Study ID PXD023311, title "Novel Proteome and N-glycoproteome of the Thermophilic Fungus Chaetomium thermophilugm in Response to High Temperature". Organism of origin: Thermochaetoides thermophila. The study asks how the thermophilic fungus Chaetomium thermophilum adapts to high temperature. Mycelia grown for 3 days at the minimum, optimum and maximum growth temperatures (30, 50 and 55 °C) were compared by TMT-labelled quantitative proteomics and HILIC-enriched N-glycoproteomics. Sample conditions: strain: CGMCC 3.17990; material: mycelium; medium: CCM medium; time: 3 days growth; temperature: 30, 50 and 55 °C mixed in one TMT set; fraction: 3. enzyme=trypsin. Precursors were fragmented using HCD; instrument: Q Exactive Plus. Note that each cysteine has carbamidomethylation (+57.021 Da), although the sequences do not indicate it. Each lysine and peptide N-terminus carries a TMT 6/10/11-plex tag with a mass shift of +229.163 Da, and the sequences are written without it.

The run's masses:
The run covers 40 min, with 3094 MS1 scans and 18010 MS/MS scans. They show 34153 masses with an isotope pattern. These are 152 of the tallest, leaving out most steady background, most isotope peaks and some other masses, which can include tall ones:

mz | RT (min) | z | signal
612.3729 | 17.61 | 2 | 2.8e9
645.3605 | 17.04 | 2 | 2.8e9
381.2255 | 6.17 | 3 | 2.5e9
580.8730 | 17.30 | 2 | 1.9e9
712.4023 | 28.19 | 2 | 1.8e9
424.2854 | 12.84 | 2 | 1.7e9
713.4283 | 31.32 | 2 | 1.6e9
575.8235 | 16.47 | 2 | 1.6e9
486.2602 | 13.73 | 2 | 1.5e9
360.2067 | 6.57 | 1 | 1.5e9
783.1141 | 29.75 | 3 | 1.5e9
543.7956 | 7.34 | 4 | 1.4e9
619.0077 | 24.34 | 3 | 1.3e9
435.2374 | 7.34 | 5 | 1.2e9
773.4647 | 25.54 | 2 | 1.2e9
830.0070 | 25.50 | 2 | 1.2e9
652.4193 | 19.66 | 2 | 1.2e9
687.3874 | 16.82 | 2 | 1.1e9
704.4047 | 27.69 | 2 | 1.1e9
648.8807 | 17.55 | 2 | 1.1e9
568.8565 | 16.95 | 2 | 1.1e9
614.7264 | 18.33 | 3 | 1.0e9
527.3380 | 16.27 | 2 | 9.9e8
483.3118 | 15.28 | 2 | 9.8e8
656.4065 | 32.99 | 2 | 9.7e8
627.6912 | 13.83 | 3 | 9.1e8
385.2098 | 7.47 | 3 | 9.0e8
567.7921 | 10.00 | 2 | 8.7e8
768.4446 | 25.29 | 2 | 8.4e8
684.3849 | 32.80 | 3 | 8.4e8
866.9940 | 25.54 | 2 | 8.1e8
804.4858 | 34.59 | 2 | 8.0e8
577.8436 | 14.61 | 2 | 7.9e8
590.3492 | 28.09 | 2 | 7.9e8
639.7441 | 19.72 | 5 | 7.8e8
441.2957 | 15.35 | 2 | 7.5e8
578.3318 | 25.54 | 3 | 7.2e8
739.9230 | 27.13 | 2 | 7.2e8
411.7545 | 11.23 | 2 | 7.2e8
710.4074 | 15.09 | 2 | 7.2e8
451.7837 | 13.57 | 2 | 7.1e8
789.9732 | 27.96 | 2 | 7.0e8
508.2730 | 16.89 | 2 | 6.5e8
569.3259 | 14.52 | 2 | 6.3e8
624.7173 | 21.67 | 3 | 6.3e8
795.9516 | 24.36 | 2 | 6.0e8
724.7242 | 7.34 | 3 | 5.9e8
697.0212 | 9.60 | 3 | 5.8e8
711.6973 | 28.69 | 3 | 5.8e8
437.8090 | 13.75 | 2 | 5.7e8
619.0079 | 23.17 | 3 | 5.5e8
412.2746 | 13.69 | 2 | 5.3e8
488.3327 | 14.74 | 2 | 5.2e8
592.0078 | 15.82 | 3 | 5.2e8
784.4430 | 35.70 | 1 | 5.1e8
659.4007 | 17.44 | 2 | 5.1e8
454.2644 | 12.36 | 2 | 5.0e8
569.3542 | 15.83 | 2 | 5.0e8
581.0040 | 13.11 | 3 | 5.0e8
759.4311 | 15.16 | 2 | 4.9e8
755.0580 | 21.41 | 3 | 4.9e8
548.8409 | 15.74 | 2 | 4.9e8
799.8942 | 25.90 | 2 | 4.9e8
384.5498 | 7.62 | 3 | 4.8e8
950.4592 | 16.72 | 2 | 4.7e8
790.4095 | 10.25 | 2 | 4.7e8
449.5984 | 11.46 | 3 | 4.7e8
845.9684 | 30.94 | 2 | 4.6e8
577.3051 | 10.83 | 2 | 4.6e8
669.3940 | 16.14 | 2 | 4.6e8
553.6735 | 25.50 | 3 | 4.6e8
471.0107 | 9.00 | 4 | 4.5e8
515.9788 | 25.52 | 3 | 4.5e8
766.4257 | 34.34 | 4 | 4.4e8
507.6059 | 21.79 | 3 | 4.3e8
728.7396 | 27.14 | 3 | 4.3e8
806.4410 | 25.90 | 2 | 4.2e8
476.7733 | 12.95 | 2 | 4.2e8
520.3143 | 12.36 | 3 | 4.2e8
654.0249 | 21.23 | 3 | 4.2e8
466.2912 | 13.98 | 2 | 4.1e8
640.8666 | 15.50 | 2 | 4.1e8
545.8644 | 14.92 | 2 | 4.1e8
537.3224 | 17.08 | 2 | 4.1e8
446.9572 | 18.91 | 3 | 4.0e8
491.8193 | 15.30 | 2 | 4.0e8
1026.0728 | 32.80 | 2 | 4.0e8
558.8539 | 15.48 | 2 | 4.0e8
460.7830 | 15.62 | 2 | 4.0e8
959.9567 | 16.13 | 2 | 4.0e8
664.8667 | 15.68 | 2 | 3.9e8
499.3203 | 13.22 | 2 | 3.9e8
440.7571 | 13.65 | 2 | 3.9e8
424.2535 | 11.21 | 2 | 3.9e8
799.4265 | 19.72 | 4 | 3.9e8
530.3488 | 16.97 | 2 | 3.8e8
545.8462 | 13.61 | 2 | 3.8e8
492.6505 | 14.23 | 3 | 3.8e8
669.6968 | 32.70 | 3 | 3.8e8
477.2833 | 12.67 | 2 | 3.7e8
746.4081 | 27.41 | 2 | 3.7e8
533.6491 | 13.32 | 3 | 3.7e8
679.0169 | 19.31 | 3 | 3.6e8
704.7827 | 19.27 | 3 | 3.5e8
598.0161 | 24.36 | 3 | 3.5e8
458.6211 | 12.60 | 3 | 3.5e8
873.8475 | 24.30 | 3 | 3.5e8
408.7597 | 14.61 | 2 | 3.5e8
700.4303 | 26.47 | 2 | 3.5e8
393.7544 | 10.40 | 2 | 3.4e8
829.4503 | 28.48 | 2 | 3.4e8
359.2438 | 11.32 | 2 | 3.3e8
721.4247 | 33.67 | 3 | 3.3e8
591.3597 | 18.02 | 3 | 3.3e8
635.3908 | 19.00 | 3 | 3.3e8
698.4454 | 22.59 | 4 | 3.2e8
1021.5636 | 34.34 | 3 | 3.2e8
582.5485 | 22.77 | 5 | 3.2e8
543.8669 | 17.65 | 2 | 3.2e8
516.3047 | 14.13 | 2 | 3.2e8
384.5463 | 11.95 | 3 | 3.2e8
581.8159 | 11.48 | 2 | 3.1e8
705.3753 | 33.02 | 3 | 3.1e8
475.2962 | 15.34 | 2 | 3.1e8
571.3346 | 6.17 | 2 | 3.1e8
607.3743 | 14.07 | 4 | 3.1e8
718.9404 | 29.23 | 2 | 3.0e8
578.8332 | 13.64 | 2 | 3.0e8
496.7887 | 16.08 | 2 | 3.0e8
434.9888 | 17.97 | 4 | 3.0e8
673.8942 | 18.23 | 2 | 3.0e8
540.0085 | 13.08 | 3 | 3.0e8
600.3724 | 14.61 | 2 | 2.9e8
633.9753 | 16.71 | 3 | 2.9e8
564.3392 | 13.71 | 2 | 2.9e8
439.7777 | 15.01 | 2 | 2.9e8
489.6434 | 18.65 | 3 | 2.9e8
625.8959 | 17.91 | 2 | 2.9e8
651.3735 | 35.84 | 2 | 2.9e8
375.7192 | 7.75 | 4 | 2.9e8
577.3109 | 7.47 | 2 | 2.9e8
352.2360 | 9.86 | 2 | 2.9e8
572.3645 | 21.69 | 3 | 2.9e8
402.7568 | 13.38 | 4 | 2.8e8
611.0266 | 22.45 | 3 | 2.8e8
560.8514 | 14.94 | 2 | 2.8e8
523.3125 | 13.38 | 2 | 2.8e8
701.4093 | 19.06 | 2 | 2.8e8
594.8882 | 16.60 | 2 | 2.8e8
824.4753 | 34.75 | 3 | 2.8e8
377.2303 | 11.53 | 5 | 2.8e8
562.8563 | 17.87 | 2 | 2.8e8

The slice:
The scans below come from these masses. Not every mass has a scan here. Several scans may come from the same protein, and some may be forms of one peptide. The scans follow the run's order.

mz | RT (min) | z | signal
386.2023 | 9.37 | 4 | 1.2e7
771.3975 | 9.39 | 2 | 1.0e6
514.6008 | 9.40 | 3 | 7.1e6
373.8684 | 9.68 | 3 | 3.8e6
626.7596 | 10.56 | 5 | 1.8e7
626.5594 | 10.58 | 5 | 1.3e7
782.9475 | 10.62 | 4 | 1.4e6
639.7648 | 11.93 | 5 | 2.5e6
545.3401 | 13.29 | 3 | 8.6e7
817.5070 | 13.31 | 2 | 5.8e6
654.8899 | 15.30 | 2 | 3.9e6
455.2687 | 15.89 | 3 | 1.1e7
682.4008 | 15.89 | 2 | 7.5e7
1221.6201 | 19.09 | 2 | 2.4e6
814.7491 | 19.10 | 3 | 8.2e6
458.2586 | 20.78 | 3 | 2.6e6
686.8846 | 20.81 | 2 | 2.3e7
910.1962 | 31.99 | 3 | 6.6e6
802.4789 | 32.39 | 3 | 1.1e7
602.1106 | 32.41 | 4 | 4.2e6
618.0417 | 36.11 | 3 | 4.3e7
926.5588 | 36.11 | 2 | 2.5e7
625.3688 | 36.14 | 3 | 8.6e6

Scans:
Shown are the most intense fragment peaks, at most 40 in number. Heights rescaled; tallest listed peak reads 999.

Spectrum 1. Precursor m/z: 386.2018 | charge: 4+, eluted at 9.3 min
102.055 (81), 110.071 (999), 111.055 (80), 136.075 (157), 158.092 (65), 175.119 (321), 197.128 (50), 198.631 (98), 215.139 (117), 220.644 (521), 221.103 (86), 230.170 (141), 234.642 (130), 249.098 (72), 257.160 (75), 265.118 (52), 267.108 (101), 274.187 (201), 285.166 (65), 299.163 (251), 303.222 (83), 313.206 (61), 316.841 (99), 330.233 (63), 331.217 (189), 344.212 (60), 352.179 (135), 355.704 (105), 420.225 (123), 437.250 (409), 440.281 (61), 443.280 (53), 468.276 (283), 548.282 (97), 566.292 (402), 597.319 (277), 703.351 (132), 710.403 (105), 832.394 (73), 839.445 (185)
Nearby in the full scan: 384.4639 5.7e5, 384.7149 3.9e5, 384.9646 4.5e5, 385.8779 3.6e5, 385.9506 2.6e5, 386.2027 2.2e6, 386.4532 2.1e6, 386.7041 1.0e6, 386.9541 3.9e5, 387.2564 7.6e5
Matched peaks: imm. H 110.071, y3 437.250, y4 566.292, y1 175.119, b2 468.276, b3 597.319, b3++ 299.163, y2 274.187, b1 331.217, b5 839.445, imm. Y 136.075, tag ion 230.170, y5++ 352.179, y5 703.351, b2++ 234.642, b5++ 420.225, b4 710.403, b4++ 355.704, internal-HE 267.108, y4-H2O 548.282, a1 303.222, imm. E 102.055, y2-NH3 257.160, y6 832.394, internal-HE-H2O 249.098, y1-NH3 158.092, a2 440.281
Peptide: THELEHEYVR
Reliability: 99%
Not ruled out: none
Protein: Diphthine methyl ester synthase (CTHT_0035270, G0S6Q9, Chaetomium thermophilum)

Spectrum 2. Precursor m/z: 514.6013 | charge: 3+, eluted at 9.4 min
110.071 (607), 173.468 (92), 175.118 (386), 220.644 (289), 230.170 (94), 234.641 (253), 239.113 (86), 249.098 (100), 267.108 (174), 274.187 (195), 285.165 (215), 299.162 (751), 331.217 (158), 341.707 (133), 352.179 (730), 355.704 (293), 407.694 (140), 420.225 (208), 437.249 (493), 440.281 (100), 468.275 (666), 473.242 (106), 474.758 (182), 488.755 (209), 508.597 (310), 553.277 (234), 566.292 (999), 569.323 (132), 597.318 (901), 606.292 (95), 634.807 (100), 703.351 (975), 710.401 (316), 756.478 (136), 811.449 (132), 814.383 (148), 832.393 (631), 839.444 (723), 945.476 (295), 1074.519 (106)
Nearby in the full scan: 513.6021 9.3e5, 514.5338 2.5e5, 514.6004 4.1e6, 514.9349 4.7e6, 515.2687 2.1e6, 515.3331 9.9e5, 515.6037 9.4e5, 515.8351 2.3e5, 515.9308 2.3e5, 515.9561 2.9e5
The same neutral mass as scan 1, in a different charge state and at about the same time. The peaks in common include scan 1's b5++, y1, y2, y3, y4, y5, y5++ and y6.
Matched peaks: y4 566.292, y5 703.351, b3 597.318, b3++ 299.162, y5++ 352.179, b5 839.444, b2 468.275, y6 832.393, imm. H 110.071, y3 437.249, y1 175.118, b4 710.401, precursor-H2O+++ 508.597, y7 945.476, b4++ 355.704, b2++ 234.641, b7++ 553.277, b6++ 488.755, b5++ 420.225, y2 274.187, internal-HE 267.108, b1 331.217, y6-H2O 814.383, y6-H2O++ 407.694, a3 569.323, a5 811.449, y8 1074.519, y7++ 473.242, internal-HE-H2O 249.098, a2 440.281, b8++ 634.807, y9++ 606.292, tag ion 230.170, internal-HE-CO 239.113
Peptide: THELEHEYVR
Reliability: 99%
Not ruled out: none
Protein: Diphthine methyl ester synthase (CTHT_0035270, G0S6Q9, Chaetomium thermophilum)

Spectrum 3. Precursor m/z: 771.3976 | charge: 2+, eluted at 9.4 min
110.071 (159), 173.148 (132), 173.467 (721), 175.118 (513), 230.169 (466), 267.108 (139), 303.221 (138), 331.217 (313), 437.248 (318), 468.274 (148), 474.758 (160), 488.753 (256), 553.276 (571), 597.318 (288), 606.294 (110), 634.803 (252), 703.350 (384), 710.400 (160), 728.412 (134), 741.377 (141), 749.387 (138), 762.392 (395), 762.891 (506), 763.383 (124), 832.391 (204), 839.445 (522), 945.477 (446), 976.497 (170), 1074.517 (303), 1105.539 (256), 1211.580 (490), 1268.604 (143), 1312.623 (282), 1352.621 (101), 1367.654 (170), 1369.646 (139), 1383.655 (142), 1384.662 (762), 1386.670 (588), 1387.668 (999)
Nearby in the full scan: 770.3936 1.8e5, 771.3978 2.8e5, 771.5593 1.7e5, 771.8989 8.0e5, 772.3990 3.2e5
Same neutral mass as scan 2, in a different charge state and at about the same time. Recurring here: that scan's b8++, y1, y3, y5, y6, y7, y8 and y9++.
Matched peaks: b7++ 553.276, b5 839.445, y1 175.118, precursor-NH3++ 762.891, y9 1211.580, tag ion 230.169, y7 945.477, precursor-H2O++ 762.392, y5 703.350, y3 437.248, b1 331.217, y8 1074.517, b3 597.318, b7 1105.539, b6++ 488.753, b8++ 634.803, y6 832.391, b6 976.497, b4 710.400, imm. H 110.071, b2 468.274, b8 1268.604, internal-HE 267.108, a1 303.221, y9++ 606.294
Peptide: THELEHEYVR
Reliability: 99%
Not ruled out: none
Protein: Diphthine methyl ester synthase (CTHT_0035270, G0S6Q9, Chaetomium thermophilum)

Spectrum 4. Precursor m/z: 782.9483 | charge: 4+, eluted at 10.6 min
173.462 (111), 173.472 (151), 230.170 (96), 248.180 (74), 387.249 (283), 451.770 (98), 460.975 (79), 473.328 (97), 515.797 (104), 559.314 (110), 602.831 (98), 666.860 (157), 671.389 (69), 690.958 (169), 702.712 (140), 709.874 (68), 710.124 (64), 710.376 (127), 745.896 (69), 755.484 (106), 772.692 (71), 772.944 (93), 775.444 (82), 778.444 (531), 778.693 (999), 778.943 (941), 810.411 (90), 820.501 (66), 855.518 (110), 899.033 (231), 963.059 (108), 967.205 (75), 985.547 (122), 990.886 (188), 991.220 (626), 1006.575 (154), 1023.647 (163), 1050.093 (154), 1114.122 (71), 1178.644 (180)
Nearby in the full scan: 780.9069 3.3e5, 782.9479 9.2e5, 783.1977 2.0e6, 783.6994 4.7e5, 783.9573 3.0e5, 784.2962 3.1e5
Matched peaks: precursor-NH3++++ 778.693, precursor-NH3++++ iso1 778.943, precursor-H2O++++ 778.444, b3++ 387.249, y12++ 899.033, y17++ 1178.644, y8++ 690.958, y7 1023.647, b8++ 666.860, y14++ 1006.575, y15++ 1050.093, b13+++ 702.712, b9++ 710.376, y11++ 855.518, b6++ 559.314, y13++ 963.059, y9++ 755.484, b5++ 515.797, b4++ 451.770, b7++ 602.831, y2 473.328, tag ion 230.170, b11++ 810.411, y8+++ 460.975, y16++ 1114.122, b10++ 745.896, y14+++ 671.389
Peptide: KADEQSSQSAEEKPLPSRPK
Reliability: 99%
Not ruled out: none
Protein: Chitin biosynthesis protein (CTHT_0012620, G0S177, Chaetomium thermophilum)

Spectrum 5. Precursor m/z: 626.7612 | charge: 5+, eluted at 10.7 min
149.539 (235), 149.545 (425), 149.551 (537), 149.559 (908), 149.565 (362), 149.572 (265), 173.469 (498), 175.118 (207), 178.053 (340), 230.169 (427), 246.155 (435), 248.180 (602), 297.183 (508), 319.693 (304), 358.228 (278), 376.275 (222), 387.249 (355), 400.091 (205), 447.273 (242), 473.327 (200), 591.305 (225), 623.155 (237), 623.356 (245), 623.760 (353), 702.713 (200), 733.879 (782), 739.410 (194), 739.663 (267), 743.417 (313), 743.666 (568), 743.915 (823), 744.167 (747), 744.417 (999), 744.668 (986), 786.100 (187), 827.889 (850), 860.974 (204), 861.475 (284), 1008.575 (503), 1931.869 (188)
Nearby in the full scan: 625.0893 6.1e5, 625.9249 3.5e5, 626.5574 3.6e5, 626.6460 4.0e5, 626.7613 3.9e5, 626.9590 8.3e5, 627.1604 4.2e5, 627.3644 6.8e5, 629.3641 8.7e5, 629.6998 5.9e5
Matched peaks: tag ion 230.169, b3++ 387.249, precursor-NH3^5 iso1 623.356, precursor-NH3^5 623.155, y1 376.275, y2 473.327, b13+++ 702.713, y17+++ 786.100
Peptide: KADEQSSQSAEEKPLPSRPK picked at isotope +1
Reliability: 55%
Not ruled out: something unlisted - 45%
Protein: Chitin biosynthesis protein (CTHT_0012620, G0S177, Chaetomium thermophilum), if the peptide is right

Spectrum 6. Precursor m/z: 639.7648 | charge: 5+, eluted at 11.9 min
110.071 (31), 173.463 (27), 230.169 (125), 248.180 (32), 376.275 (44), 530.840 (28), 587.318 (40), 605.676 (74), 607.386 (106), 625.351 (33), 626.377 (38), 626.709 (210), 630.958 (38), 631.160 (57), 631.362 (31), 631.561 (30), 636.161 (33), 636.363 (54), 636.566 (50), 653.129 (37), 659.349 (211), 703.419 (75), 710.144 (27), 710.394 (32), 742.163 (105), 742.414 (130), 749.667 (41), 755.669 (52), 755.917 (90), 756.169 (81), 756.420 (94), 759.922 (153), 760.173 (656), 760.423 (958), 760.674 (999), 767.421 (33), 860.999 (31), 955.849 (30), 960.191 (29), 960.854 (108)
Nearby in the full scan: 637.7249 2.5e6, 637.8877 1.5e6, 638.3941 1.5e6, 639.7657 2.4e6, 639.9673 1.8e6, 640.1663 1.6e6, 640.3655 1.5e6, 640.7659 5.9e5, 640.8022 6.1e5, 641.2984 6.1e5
Matched peaks: b7++ 659.349, y10+++ 626.709, tag ion 230.169, y4 703.419, precursor-NH3^5 636.363, precursor-NH3^5 iso1 636.566, y1 376.275, b3 587.318, precursor-H2O^5 636.161, y5++ 530.840
Peptide: VEEKEEDTKTEEKPTEK
Reliability: 90%
Not ruled out: none
Protein: Uncharacterized protein (CTHT_0045800, G0S9G5, Chaetomium thermophilum)

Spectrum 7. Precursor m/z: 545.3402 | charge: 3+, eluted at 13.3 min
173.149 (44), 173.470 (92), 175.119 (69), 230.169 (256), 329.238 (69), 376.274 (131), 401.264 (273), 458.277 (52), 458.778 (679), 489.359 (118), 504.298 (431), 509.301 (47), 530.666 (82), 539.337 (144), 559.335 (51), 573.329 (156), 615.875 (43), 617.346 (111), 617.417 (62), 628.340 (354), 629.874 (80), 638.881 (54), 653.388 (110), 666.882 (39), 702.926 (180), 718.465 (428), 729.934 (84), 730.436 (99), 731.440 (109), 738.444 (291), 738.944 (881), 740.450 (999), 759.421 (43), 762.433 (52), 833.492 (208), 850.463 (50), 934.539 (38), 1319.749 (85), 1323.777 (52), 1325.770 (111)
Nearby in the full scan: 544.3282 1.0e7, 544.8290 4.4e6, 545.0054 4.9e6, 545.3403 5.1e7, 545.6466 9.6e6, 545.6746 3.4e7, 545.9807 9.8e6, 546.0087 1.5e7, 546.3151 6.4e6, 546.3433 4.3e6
Matched peaks: b4++ 458.778, y4 718.465, b3++ 401.264, tag ion 230.169, y5 833.492, b6++ 573.329, precursor-H2O+++ 539.337, y1 376.274, y2 489.359, y7++ 653.388, b7++ 629.874, b1 329.238, y3 617.417, b5++ 509.301
Peptide: VKDDTQLK
Reliability: 99%
Not ruled out: none
Protein: Actin-related protein 2/3 complex subunit (CTHT_0054040, G0SBL8, Chaetomium thermophilum)

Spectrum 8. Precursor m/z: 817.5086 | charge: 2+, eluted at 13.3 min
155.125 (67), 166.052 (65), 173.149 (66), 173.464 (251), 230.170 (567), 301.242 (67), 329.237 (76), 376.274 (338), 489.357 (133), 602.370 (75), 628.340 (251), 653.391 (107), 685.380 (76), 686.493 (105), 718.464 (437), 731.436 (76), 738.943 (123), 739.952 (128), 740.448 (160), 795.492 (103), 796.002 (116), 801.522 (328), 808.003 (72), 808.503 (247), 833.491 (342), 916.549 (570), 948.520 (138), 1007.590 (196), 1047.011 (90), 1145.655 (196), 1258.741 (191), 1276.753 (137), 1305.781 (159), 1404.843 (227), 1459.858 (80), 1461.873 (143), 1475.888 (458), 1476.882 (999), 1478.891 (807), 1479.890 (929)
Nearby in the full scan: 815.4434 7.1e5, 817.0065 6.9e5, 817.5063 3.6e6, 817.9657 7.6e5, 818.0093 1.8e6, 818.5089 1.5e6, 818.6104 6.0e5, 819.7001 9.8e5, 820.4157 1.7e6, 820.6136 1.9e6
Same neutral mass as scan 7, at another charge and at about the same time. Shared peaks include that scan's b1, y1, y2, y4, y5 and y7++.
Matched peaks: b4 916.549, tag ion 230.170, y4 718.464, y5 833.491, y1 376.274, b3 801.522, precursor-H2O++ 808.503, b6 1145.655, b7 1258.741, y7 1305.781, y6 948.520, y2 489.357, y7++ 653.391, b2 686.493, b1 329.237, a1 301.242
Peptide: VKDDTQLK
Reliability: 99%
Not ruled out: none
Protein: Actin-related protein 2/3 complex subunit (CTHT_0054040, G0SBL8, Chaetomium thermophilum)

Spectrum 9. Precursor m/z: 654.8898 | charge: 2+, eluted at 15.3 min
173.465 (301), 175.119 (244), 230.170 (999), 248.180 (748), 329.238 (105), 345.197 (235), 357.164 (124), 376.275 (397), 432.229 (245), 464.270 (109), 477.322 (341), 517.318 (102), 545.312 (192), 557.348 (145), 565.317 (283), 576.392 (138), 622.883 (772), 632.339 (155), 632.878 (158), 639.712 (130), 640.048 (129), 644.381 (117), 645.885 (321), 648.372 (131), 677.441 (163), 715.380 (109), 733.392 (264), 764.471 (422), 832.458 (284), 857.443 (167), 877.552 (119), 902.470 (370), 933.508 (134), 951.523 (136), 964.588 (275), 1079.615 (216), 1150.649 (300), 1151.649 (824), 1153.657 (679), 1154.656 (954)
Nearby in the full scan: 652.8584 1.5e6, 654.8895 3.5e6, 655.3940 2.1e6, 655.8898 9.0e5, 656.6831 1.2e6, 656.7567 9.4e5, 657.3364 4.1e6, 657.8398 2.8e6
Matched peaks: tag ion 230.170, y5 764.471, y1 376.275, y2 477.322, precursor-H2O++ 645.885, b6 832.458, y7 964.588, b5 733.392, b2 432.229, b1 345.197, b3 545.312, y4 677.441, b4 632.339, y3 576.392, b7 933.508, y6 877.552, b5-H2O 715.380, a3 517.318
Peptide: DSLSTVTK
Reliability: 99%
Not ruled out: none
Protein: Uncharacterized protein (CTHT_0010220, G0S0J3, Chaetomium thermophilum)

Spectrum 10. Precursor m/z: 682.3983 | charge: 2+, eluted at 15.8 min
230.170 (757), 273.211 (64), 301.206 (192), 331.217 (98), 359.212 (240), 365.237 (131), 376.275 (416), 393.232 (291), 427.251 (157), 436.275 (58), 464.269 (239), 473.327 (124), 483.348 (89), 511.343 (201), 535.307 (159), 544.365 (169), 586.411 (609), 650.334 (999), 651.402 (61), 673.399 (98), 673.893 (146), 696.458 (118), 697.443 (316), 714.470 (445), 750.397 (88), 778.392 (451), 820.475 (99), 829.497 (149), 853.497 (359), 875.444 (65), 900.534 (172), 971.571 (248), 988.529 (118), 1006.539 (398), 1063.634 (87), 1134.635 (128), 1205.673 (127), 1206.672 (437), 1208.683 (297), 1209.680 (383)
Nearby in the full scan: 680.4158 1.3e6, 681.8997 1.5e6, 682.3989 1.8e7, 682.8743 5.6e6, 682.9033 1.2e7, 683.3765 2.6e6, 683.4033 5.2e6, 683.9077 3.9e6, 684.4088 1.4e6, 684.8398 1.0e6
Matched peaks: b4 650.334, tag ion 230.170, y3 586.411, b5 778.392, y4 714.470, y1 376.275, y4-NH3 697.443, b1 393.232, y7 971.571, b2 464.269, y6 900.534, b3 535.307, y5 829.497, precursor-NH3++ 673.893, a1 365.237, b7 988.529, y4-H2O 696.458, precursor-H2O++ 673.399, a5 750.397, b6 875.444, a2 436.275
Peptide: YAADQPLK
Reliability: 99%
Not ruled out: none
Protein: Adenosylhomocysteinase (CTHT_0031560, G0S4M7, Chaetomium thermophilum)
Probable second peptide in the scan: APIPPDAPK (2+, m/z 682.42): y2 473.327, b3 511.343, y3 544.365, b6 820.475, y6 853.497, y8 1063.634

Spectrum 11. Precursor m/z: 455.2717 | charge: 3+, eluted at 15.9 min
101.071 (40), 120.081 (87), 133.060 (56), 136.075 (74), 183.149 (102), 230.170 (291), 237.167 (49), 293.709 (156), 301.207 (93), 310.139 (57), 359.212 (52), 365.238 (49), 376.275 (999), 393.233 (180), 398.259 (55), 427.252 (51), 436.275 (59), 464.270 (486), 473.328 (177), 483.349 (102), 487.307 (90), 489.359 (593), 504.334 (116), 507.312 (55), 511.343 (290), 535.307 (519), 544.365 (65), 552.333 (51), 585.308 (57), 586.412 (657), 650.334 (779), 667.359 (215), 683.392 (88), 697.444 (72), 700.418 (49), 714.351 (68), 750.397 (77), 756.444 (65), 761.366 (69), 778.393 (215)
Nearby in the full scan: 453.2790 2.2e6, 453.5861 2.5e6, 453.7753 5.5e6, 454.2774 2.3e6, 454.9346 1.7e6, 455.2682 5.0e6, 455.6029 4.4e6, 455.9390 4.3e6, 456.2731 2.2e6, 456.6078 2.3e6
The same neutral mass as scan 10, at another charge and at about the same time. Recurring here: scan 10's b1, b2, b3, b4, b5, y1 and y3.
Matched peaks: y1 376.275, b4 650.334, y3 586.412, y2 489.359, b3 535.307, b2 464.270, tag ion 230.170, b5 778.393, b1 393.233, y3++ 293.709, a5 750.397, imm. Y 136.075, y4-NH3 697.444, b5-NH3 761.366, a2 436.275, a3 507.312, a1 365.238, imm. Q 101.071
Peptide: YAADQPLK
Reliability: 99%
Not ruled out: none
Protein: Adenosylhomocysteinase (CTHT_0031560, G0S4M7, Chaetomium thermophilum)

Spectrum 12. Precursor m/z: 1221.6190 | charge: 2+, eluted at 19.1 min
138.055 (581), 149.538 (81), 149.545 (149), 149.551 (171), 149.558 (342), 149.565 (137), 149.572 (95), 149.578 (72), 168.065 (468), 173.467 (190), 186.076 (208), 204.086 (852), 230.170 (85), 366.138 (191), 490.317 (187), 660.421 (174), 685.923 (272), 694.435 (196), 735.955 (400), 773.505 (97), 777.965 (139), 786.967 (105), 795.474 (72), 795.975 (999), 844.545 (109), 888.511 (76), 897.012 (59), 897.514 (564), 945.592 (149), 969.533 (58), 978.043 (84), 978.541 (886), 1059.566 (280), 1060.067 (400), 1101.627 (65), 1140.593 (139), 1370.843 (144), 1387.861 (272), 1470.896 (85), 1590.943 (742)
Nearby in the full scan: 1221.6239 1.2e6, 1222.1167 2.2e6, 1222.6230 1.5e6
Matched peaks: Y1++ 795.975, Y3++ 978.541, HexNAc 204.086, Y1 1590.943, HexNAc fragment 138.055, Y2++ 897.514, HexNAc-2H2O 168.065, Y4++ iso1 1060.067, Y4++ 1059.566, Y0 1387.861, HexNAc-H2O 186.076, Y0++ 694.435, HexHexNAc 366.138, y3 490.317, y5 660.421, y8 945.592, Y5++ 1140.593, y7 844.545, y6 773.505, tag ion 230.170
Peptide: N(HexNAc2Hex4)VTALGIGGK
Reliability: 90%
Not ruled out: none
Protein: Peptidase S8/S53 domain-containing protein (CTHT_0047840, G0SAU7, Chaetomium thermophilum)

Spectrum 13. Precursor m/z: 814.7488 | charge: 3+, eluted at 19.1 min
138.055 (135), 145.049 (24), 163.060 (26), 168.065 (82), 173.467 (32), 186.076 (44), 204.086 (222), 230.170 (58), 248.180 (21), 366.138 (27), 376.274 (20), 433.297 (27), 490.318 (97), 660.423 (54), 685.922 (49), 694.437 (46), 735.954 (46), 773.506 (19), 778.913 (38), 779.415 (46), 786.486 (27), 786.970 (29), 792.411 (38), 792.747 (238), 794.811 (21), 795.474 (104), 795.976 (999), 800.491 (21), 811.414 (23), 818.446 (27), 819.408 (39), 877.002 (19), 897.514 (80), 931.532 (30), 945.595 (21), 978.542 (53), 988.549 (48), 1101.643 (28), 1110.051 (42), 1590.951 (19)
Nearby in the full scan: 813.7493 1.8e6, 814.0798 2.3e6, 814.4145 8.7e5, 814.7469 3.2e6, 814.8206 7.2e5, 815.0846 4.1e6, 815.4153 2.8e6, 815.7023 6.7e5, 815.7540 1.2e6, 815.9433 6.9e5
Matched peaks: Y1++ 795.976, HexNAc 204.086, HexNAc fragment 138.055, y3 490.318, HexNAc-2H2O 168.065, Y2++ 897.514, tag ion 230.170, y5 660.423, Y3++ 978.542, Y0++ 694.437, HexNAc-H2O 186.076, HexHexNAc 366.138, y2 433.297, y8 945.595, y1 376.274, Y1 1590.951, y6 773.506
Peptide: N(HexNAc2Hex4)VTALGIGGK
Reliability: 90%
Not ruled out: none
Protein: Peptidase S8/S53 domain-containing protein (CTHT_0047840, G0SAU7, Chaetomium thermophilum)

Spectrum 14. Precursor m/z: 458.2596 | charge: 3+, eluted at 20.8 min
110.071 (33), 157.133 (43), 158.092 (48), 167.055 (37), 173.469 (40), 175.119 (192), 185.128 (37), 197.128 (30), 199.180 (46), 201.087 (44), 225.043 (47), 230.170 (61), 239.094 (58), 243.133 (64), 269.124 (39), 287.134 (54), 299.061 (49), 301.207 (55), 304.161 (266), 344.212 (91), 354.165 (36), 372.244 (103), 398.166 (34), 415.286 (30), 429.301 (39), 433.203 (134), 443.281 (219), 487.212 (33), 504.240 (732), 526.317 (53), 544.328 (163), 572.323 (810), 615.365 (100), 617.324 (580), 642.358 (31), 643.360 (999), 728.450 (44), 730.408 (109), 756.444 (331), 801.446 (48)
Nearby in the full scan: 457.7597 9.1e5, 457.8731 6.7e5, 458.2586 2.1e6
Matched peaks: b5 643.360, b4 572.323, y4 504.240, y5 617.324, b6 756.444, y2 304.161, b3 443.281, y1 175.119, a4 544.328, y3 433.203, y6 730.408, b2 372.244, a5 615.365, tag ion 230.170, b1 301.207, y2-NH3 287.134, y7 801.446, y1-NH3 158.092, a6 728.450, internal-AE 201.087, internal-AL-CO 157.133, internal-AL 185.128, y4-NH3 487.212, a3 415.286
Peptide: AAAEALIAEER
Reliability: 99%
Not ruled out: none
Protein: Pre-mRNA-splicing factor SPF27 (CTHT_0052340, G0SDM8, Chaetomium thermophilum)

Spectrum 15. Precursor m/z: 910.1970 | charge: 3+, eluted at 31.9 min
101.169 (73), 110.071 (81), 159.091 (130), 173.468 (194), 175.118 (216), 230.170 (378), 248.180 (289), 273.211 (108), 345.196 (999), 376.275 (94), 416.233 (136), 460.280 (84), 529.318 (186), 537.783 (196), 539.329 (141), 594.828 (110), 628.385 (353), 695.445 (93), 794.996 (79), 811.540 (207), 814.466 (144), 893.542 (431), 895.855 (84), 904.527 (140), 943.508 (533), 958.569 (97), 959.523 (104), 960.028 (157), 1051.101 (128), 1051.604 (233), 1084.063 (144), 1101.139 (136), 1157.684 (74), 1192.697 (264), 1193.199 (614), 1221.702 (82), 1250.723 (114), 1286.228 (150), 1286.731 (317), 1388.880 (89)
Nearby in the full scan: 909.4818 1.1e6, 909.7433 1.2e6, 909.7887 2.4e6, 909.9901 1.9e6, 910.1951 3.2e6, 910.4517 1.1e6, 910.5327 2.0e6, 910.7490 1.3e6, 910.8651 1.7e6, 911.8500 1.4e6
Matched peaks: b1 345.196, y19++ iso1 1193.199, b6 943.508, y14++ 893.542, tag ion 230.170, b4 628.385, y19++ 1192.697, y16++ iso1 1051.604, y1 175.118, y7 811.540, b3 529.318, b13++ iso1 960.028, b5 814.466, precursor-NH3+++ 904.527, b2 416.233, imm. W 159.091, y16++ 1051.101, b13++ 959.523, y10 1388.880
Peptide: N(deam)ALVWEPTAQGYKPTLVLLR
Reliability: 90%
Not ruled out: none
Protein: Actin-related protein 2/3 complex subunit (CTHT_0054040, G0SBL8, Chaetomium thermophilum)

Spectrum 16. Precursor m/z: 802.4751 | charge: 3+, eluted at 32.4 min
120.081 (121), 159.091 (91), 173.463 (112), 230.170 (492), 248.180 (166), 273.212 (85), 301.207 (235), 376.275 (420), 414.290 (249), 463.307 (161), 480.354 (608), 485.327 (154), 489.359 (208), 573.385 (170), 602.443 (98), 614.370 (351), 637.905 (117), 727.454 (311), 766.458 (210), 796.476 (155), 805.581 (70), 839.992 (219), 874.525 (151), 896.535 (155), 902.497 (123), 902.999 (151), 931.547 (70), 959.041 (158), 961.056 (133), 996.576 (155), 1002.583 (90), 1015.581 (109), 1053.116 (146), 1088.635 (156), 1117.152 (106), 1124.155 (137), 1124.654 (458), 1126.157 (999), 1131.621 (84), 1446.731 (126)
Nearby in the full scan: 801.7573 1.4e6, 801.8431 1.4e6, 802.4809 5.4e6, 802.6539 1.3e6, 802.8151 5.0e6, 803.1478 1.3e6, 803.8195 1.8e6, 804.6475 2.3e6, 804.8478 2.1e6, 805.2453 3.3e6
Matched peaks: y4++ 480.354, tag ion 230.170, y1 376.275, b4 614.370, b5 727.454, b2 414.290, b1 301.207, y11++ 839.992, y10++ 766.458, y2 489.359, y6++ 573.385, b14++ 959.041, y12++ 896.535, y14++ 996.576, precursor-H2O+++ 796.476, b3 485.327, b6 874.525, b13++ iso1 902.999, y15++ 1053.116, y13++ 961.056, b12 1446.731, b13++ 902.497, imm. F 120.081, y7++ 637.905, b15++ 1015.581, y3 602.443, b8 1002.583, a1 273.212, b9 1131.621, b7 931.547
Peptide: ALAEIFGAEEADKIIK
Reliability: 99%
Not ruled out: none
Protein: Glutathione S-transferase kappa (CTHT_0002970, G0RZH4, Chaetomium thermophilum)

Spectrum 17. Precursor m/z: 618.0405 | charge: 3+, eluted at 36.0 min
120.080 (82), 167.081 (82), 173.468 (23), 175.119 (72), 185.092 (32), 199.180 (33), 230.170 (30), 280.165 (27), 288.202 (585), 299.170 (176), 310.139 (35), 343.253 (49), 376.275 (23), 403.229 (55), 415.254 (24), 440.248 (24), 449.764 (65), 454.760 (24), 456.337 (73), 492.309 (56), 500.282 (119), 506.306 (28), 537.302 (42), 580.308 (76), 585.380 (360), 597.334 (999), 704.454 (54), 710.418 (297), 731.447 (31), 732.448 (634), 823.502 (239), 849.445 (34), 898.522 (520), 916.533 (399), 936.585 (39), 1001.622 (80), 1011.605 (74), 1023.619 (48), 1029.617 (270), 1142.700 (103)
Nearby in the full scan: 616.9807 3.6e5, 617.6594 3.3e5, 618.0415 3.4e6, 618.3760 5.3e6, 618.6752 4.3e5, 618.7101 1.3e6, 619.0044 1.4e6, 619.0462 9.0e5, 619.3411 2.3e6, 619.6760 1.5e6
Matched peaks: y5 597.334, b4 732.448, y2 288.202, b6-H2O 898.522, b6 916.533, b3 585.380, y6 710.418, b7 1029.617, y7 823.502, y5++ 299.170, y4 500.282, b8 1142.700, internal-PS-H2O 167.081, imm. F 120.080, a7 1001.622, y5-NH3 580.308, b7-H2O 1011.605, b2 456.337, y1 175.119, y3 403.229, a4 704.454, b1 343.253, y9 1023.619, y8 936.585, internal-PPD 310.139, internal-PS 185.092, tag ion 230.170
Peptide: LIEFPSILLPPDIR
Reliability: 99%
Not ruled out: none
Protein: Chitin biosynthesis protein (CTHT_0012620, G0S177, Chaetomium thermophilum)

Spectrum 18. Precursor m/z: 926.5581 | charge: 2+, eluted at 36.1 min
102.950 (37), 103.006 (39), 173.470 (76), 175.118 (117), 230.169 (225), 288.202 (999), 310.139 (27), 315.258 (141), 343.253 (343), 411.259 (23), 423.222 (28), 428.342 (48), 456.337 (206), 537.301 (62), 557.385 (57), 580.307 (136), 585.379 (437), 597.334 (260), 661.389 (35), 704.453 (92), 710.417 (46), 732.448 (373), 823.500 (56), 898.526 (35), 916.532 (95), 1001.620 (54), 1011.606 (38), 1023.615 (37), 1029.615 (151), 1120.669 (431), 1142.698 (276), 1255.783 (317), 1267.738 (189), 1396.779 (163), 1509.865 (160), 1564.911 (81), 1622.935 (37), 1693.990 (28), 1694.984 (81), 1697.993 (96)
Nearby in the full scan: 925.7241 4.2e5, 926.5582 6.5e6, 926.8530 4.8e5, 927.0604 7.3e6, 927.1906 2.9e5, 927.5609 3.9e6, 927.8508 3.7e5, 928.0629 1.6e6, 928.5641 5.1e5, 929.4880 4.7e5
Same neutral mass as scan 17, at another charge and at about the same time. Shared peaks include scan 17's b7, b8, y1, y2, y5, y6, y7 and y9.
Matched peaks: y2 288.202, b3 585.379, y10 1120.669, b4 732.448, b1 343.253, b9 1255.783, b8 1142.698, y5 597.334, tag ion 230.169, b2 456.337, y11 1267.738, y12 1396.779, y13 1509.865, b7 1029.615, a1 315.258, y5-NH3 580.307, y1 175.118, b6 916.532, a4 704.453, b12 1564.911, a3 557.385, y7 823.500, a7 1001.620, a2 428.342, y6 710.417, b7-H2O 1011.606, y9 1023.615, b6-H2O 898.526, internal-LPPD 423.222, internal-PPD 310.139, internal-PSIL 411.259
Peptide: LIEFPSILLPPDIR
Reliability: 99%
Not ruled out: none
Protein: Chitin biosynthesis protein (CTHT_0012620, G0S177, Chaetomium thermophilum)

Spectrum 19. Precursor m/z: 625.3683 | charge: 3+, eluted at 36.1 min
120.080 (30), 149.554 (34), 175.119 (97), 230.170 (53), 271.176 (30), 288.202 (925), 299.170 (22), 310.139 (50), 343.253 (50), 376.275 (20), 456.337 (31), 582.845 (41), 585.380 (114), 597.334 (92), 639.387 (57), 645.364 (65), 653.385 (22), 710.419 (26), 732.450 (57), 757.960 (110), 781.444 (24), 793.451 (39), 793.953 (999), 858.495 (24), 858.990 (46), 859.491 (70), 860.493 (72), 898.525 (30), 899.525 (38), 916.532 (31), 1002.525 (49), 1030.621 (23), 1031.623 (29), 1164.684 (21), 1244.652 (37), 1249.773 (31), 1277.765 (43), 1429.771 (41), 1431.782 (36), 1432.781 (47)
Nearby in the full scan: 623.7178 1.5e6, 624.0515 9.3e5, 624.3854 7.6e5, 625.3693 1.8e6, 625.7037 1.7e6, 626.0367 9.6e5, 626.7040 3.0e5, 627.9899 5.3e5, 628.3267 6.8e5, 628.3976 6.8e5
Matched peaks: none made
Peptide: no reliable match

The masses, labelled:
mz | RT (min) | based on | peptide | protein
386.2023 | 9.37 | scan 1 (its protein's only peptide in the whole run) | THELEHEYVR | Diphthine methyl ester synthase (G0S6Q9) (rests on one peptide)
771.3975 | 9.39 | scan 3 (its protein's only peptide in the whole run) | THELEHEYVR | Diphthine methyl ester synthase (G0S6Q9) (rests on one peptide)
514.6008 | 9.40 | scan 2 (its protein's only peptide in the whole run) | THELEHEYVR | Diphthine methyl ester synthase (G0S6Q9) (rests on one peptide)
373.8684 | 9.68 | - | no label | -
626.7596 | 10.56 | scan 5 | KADEQSSQSAEEKPLPSRPK picked at isotope +1 (uncertain) | Chitin biosynthesis protein (G0S177), if the peptide is right
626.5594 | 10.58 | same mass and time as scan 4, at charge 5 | KADEQSSQSAEEKPLPSRPK | Chitin biosynthesis protein (G0S177)
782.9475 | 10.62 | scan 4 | KADEQSSQSAEEKPLPSRPK | Chitin biosynthesis protein (G0S177)
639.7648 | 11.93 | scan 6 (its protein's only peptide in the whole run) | VEEKEEDTKTEEKPTEK | Uncharacterized protein (G0S9G5) (rests on one peptide)
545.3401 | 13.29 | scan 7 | VKDDTQLK | Actin-related protein 2/3 complex subunit (G0SBL8)
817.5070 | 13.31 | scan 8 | VKDDTQLK | Actin-related protein 2/3 complex subunit (G0SBL8)
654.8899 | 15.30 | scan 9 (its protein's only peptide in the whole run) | DSLSTVTK | Uncharacterized protein (G0S0J3) (rests on one peptide)
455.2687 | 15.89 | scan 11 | YAADQPLK | Adenosylhomocysteinase (G0S4M7)
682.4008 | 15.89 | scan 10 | YAADQPLK | Adenosylhomocysteinase (G0S4M7)
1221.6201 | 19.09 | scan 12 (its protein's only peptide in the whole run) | N(HexNAc2Hex4)VTALGIGGK | Peptidase S8/S53 domain-containing protein (G0SAU7) (rests on one peptide)
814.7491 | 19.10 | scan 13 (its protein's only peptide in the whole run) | N(HexNAc2Hex4)VTALGIGGK | Peptidase S8/S53 domain-containing protein (G0SAU7) (rests on one peptide)
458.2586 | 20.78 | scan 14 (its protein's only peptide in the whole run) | AAAEALIAEER | Pre-mRNA-splicing factor SPF27 (G0SDM8) (rests on one peptide)
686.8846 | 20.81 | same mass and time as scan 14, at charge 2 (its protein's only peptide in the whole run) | AAAEALIAEER | Pre-mRNA-splicing factor SPF27 (G0SDM8) (rests on one peptide)
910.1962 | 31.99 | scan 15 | N(deam)ALVWEPTAQGYKPTLVLLR | Actin-related protein 2/3 complex subunit (G0SBL8)
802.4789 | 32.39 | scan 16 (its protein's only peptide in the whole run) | ALAEIFGAEEADKIIK | Glutathione S-transferase kappa (G0RZH4) (rests on one peptide)
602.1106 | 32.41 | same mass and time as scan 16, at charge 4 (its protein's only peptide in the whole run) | ALAEIFGAEEADKIIK | Glutathione S-transferase kappa (G0RZH4) (rests on one peptide)
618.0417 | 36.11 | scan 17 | LIEFPSILLPPDIR | Chitin biosynthesis protein (G0S177)
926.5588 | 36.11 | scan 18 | LIEFPSILLPPDIR | Chitin biosynthesis protein (G0S177)
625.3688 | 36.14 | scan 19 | no label | -

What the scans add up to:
- Scans 4, 17 and 18: 2 peptides of Chitin biosynthesis protein (CTHT_0012620, G0S177, Chaetomium thermophilum). These scans cover residues 25-38 and 328-347 of its 399 residues. Scan 5 may belong here too.
- Scans 7, 8 and 15: 2 peptides of Actin-related protein 2/3 complex subunit (CTHT_0054040, G0SBL8, Chaetomium thermophilum). These scans cover residues 70-89 and 313-320 of its 357 residues.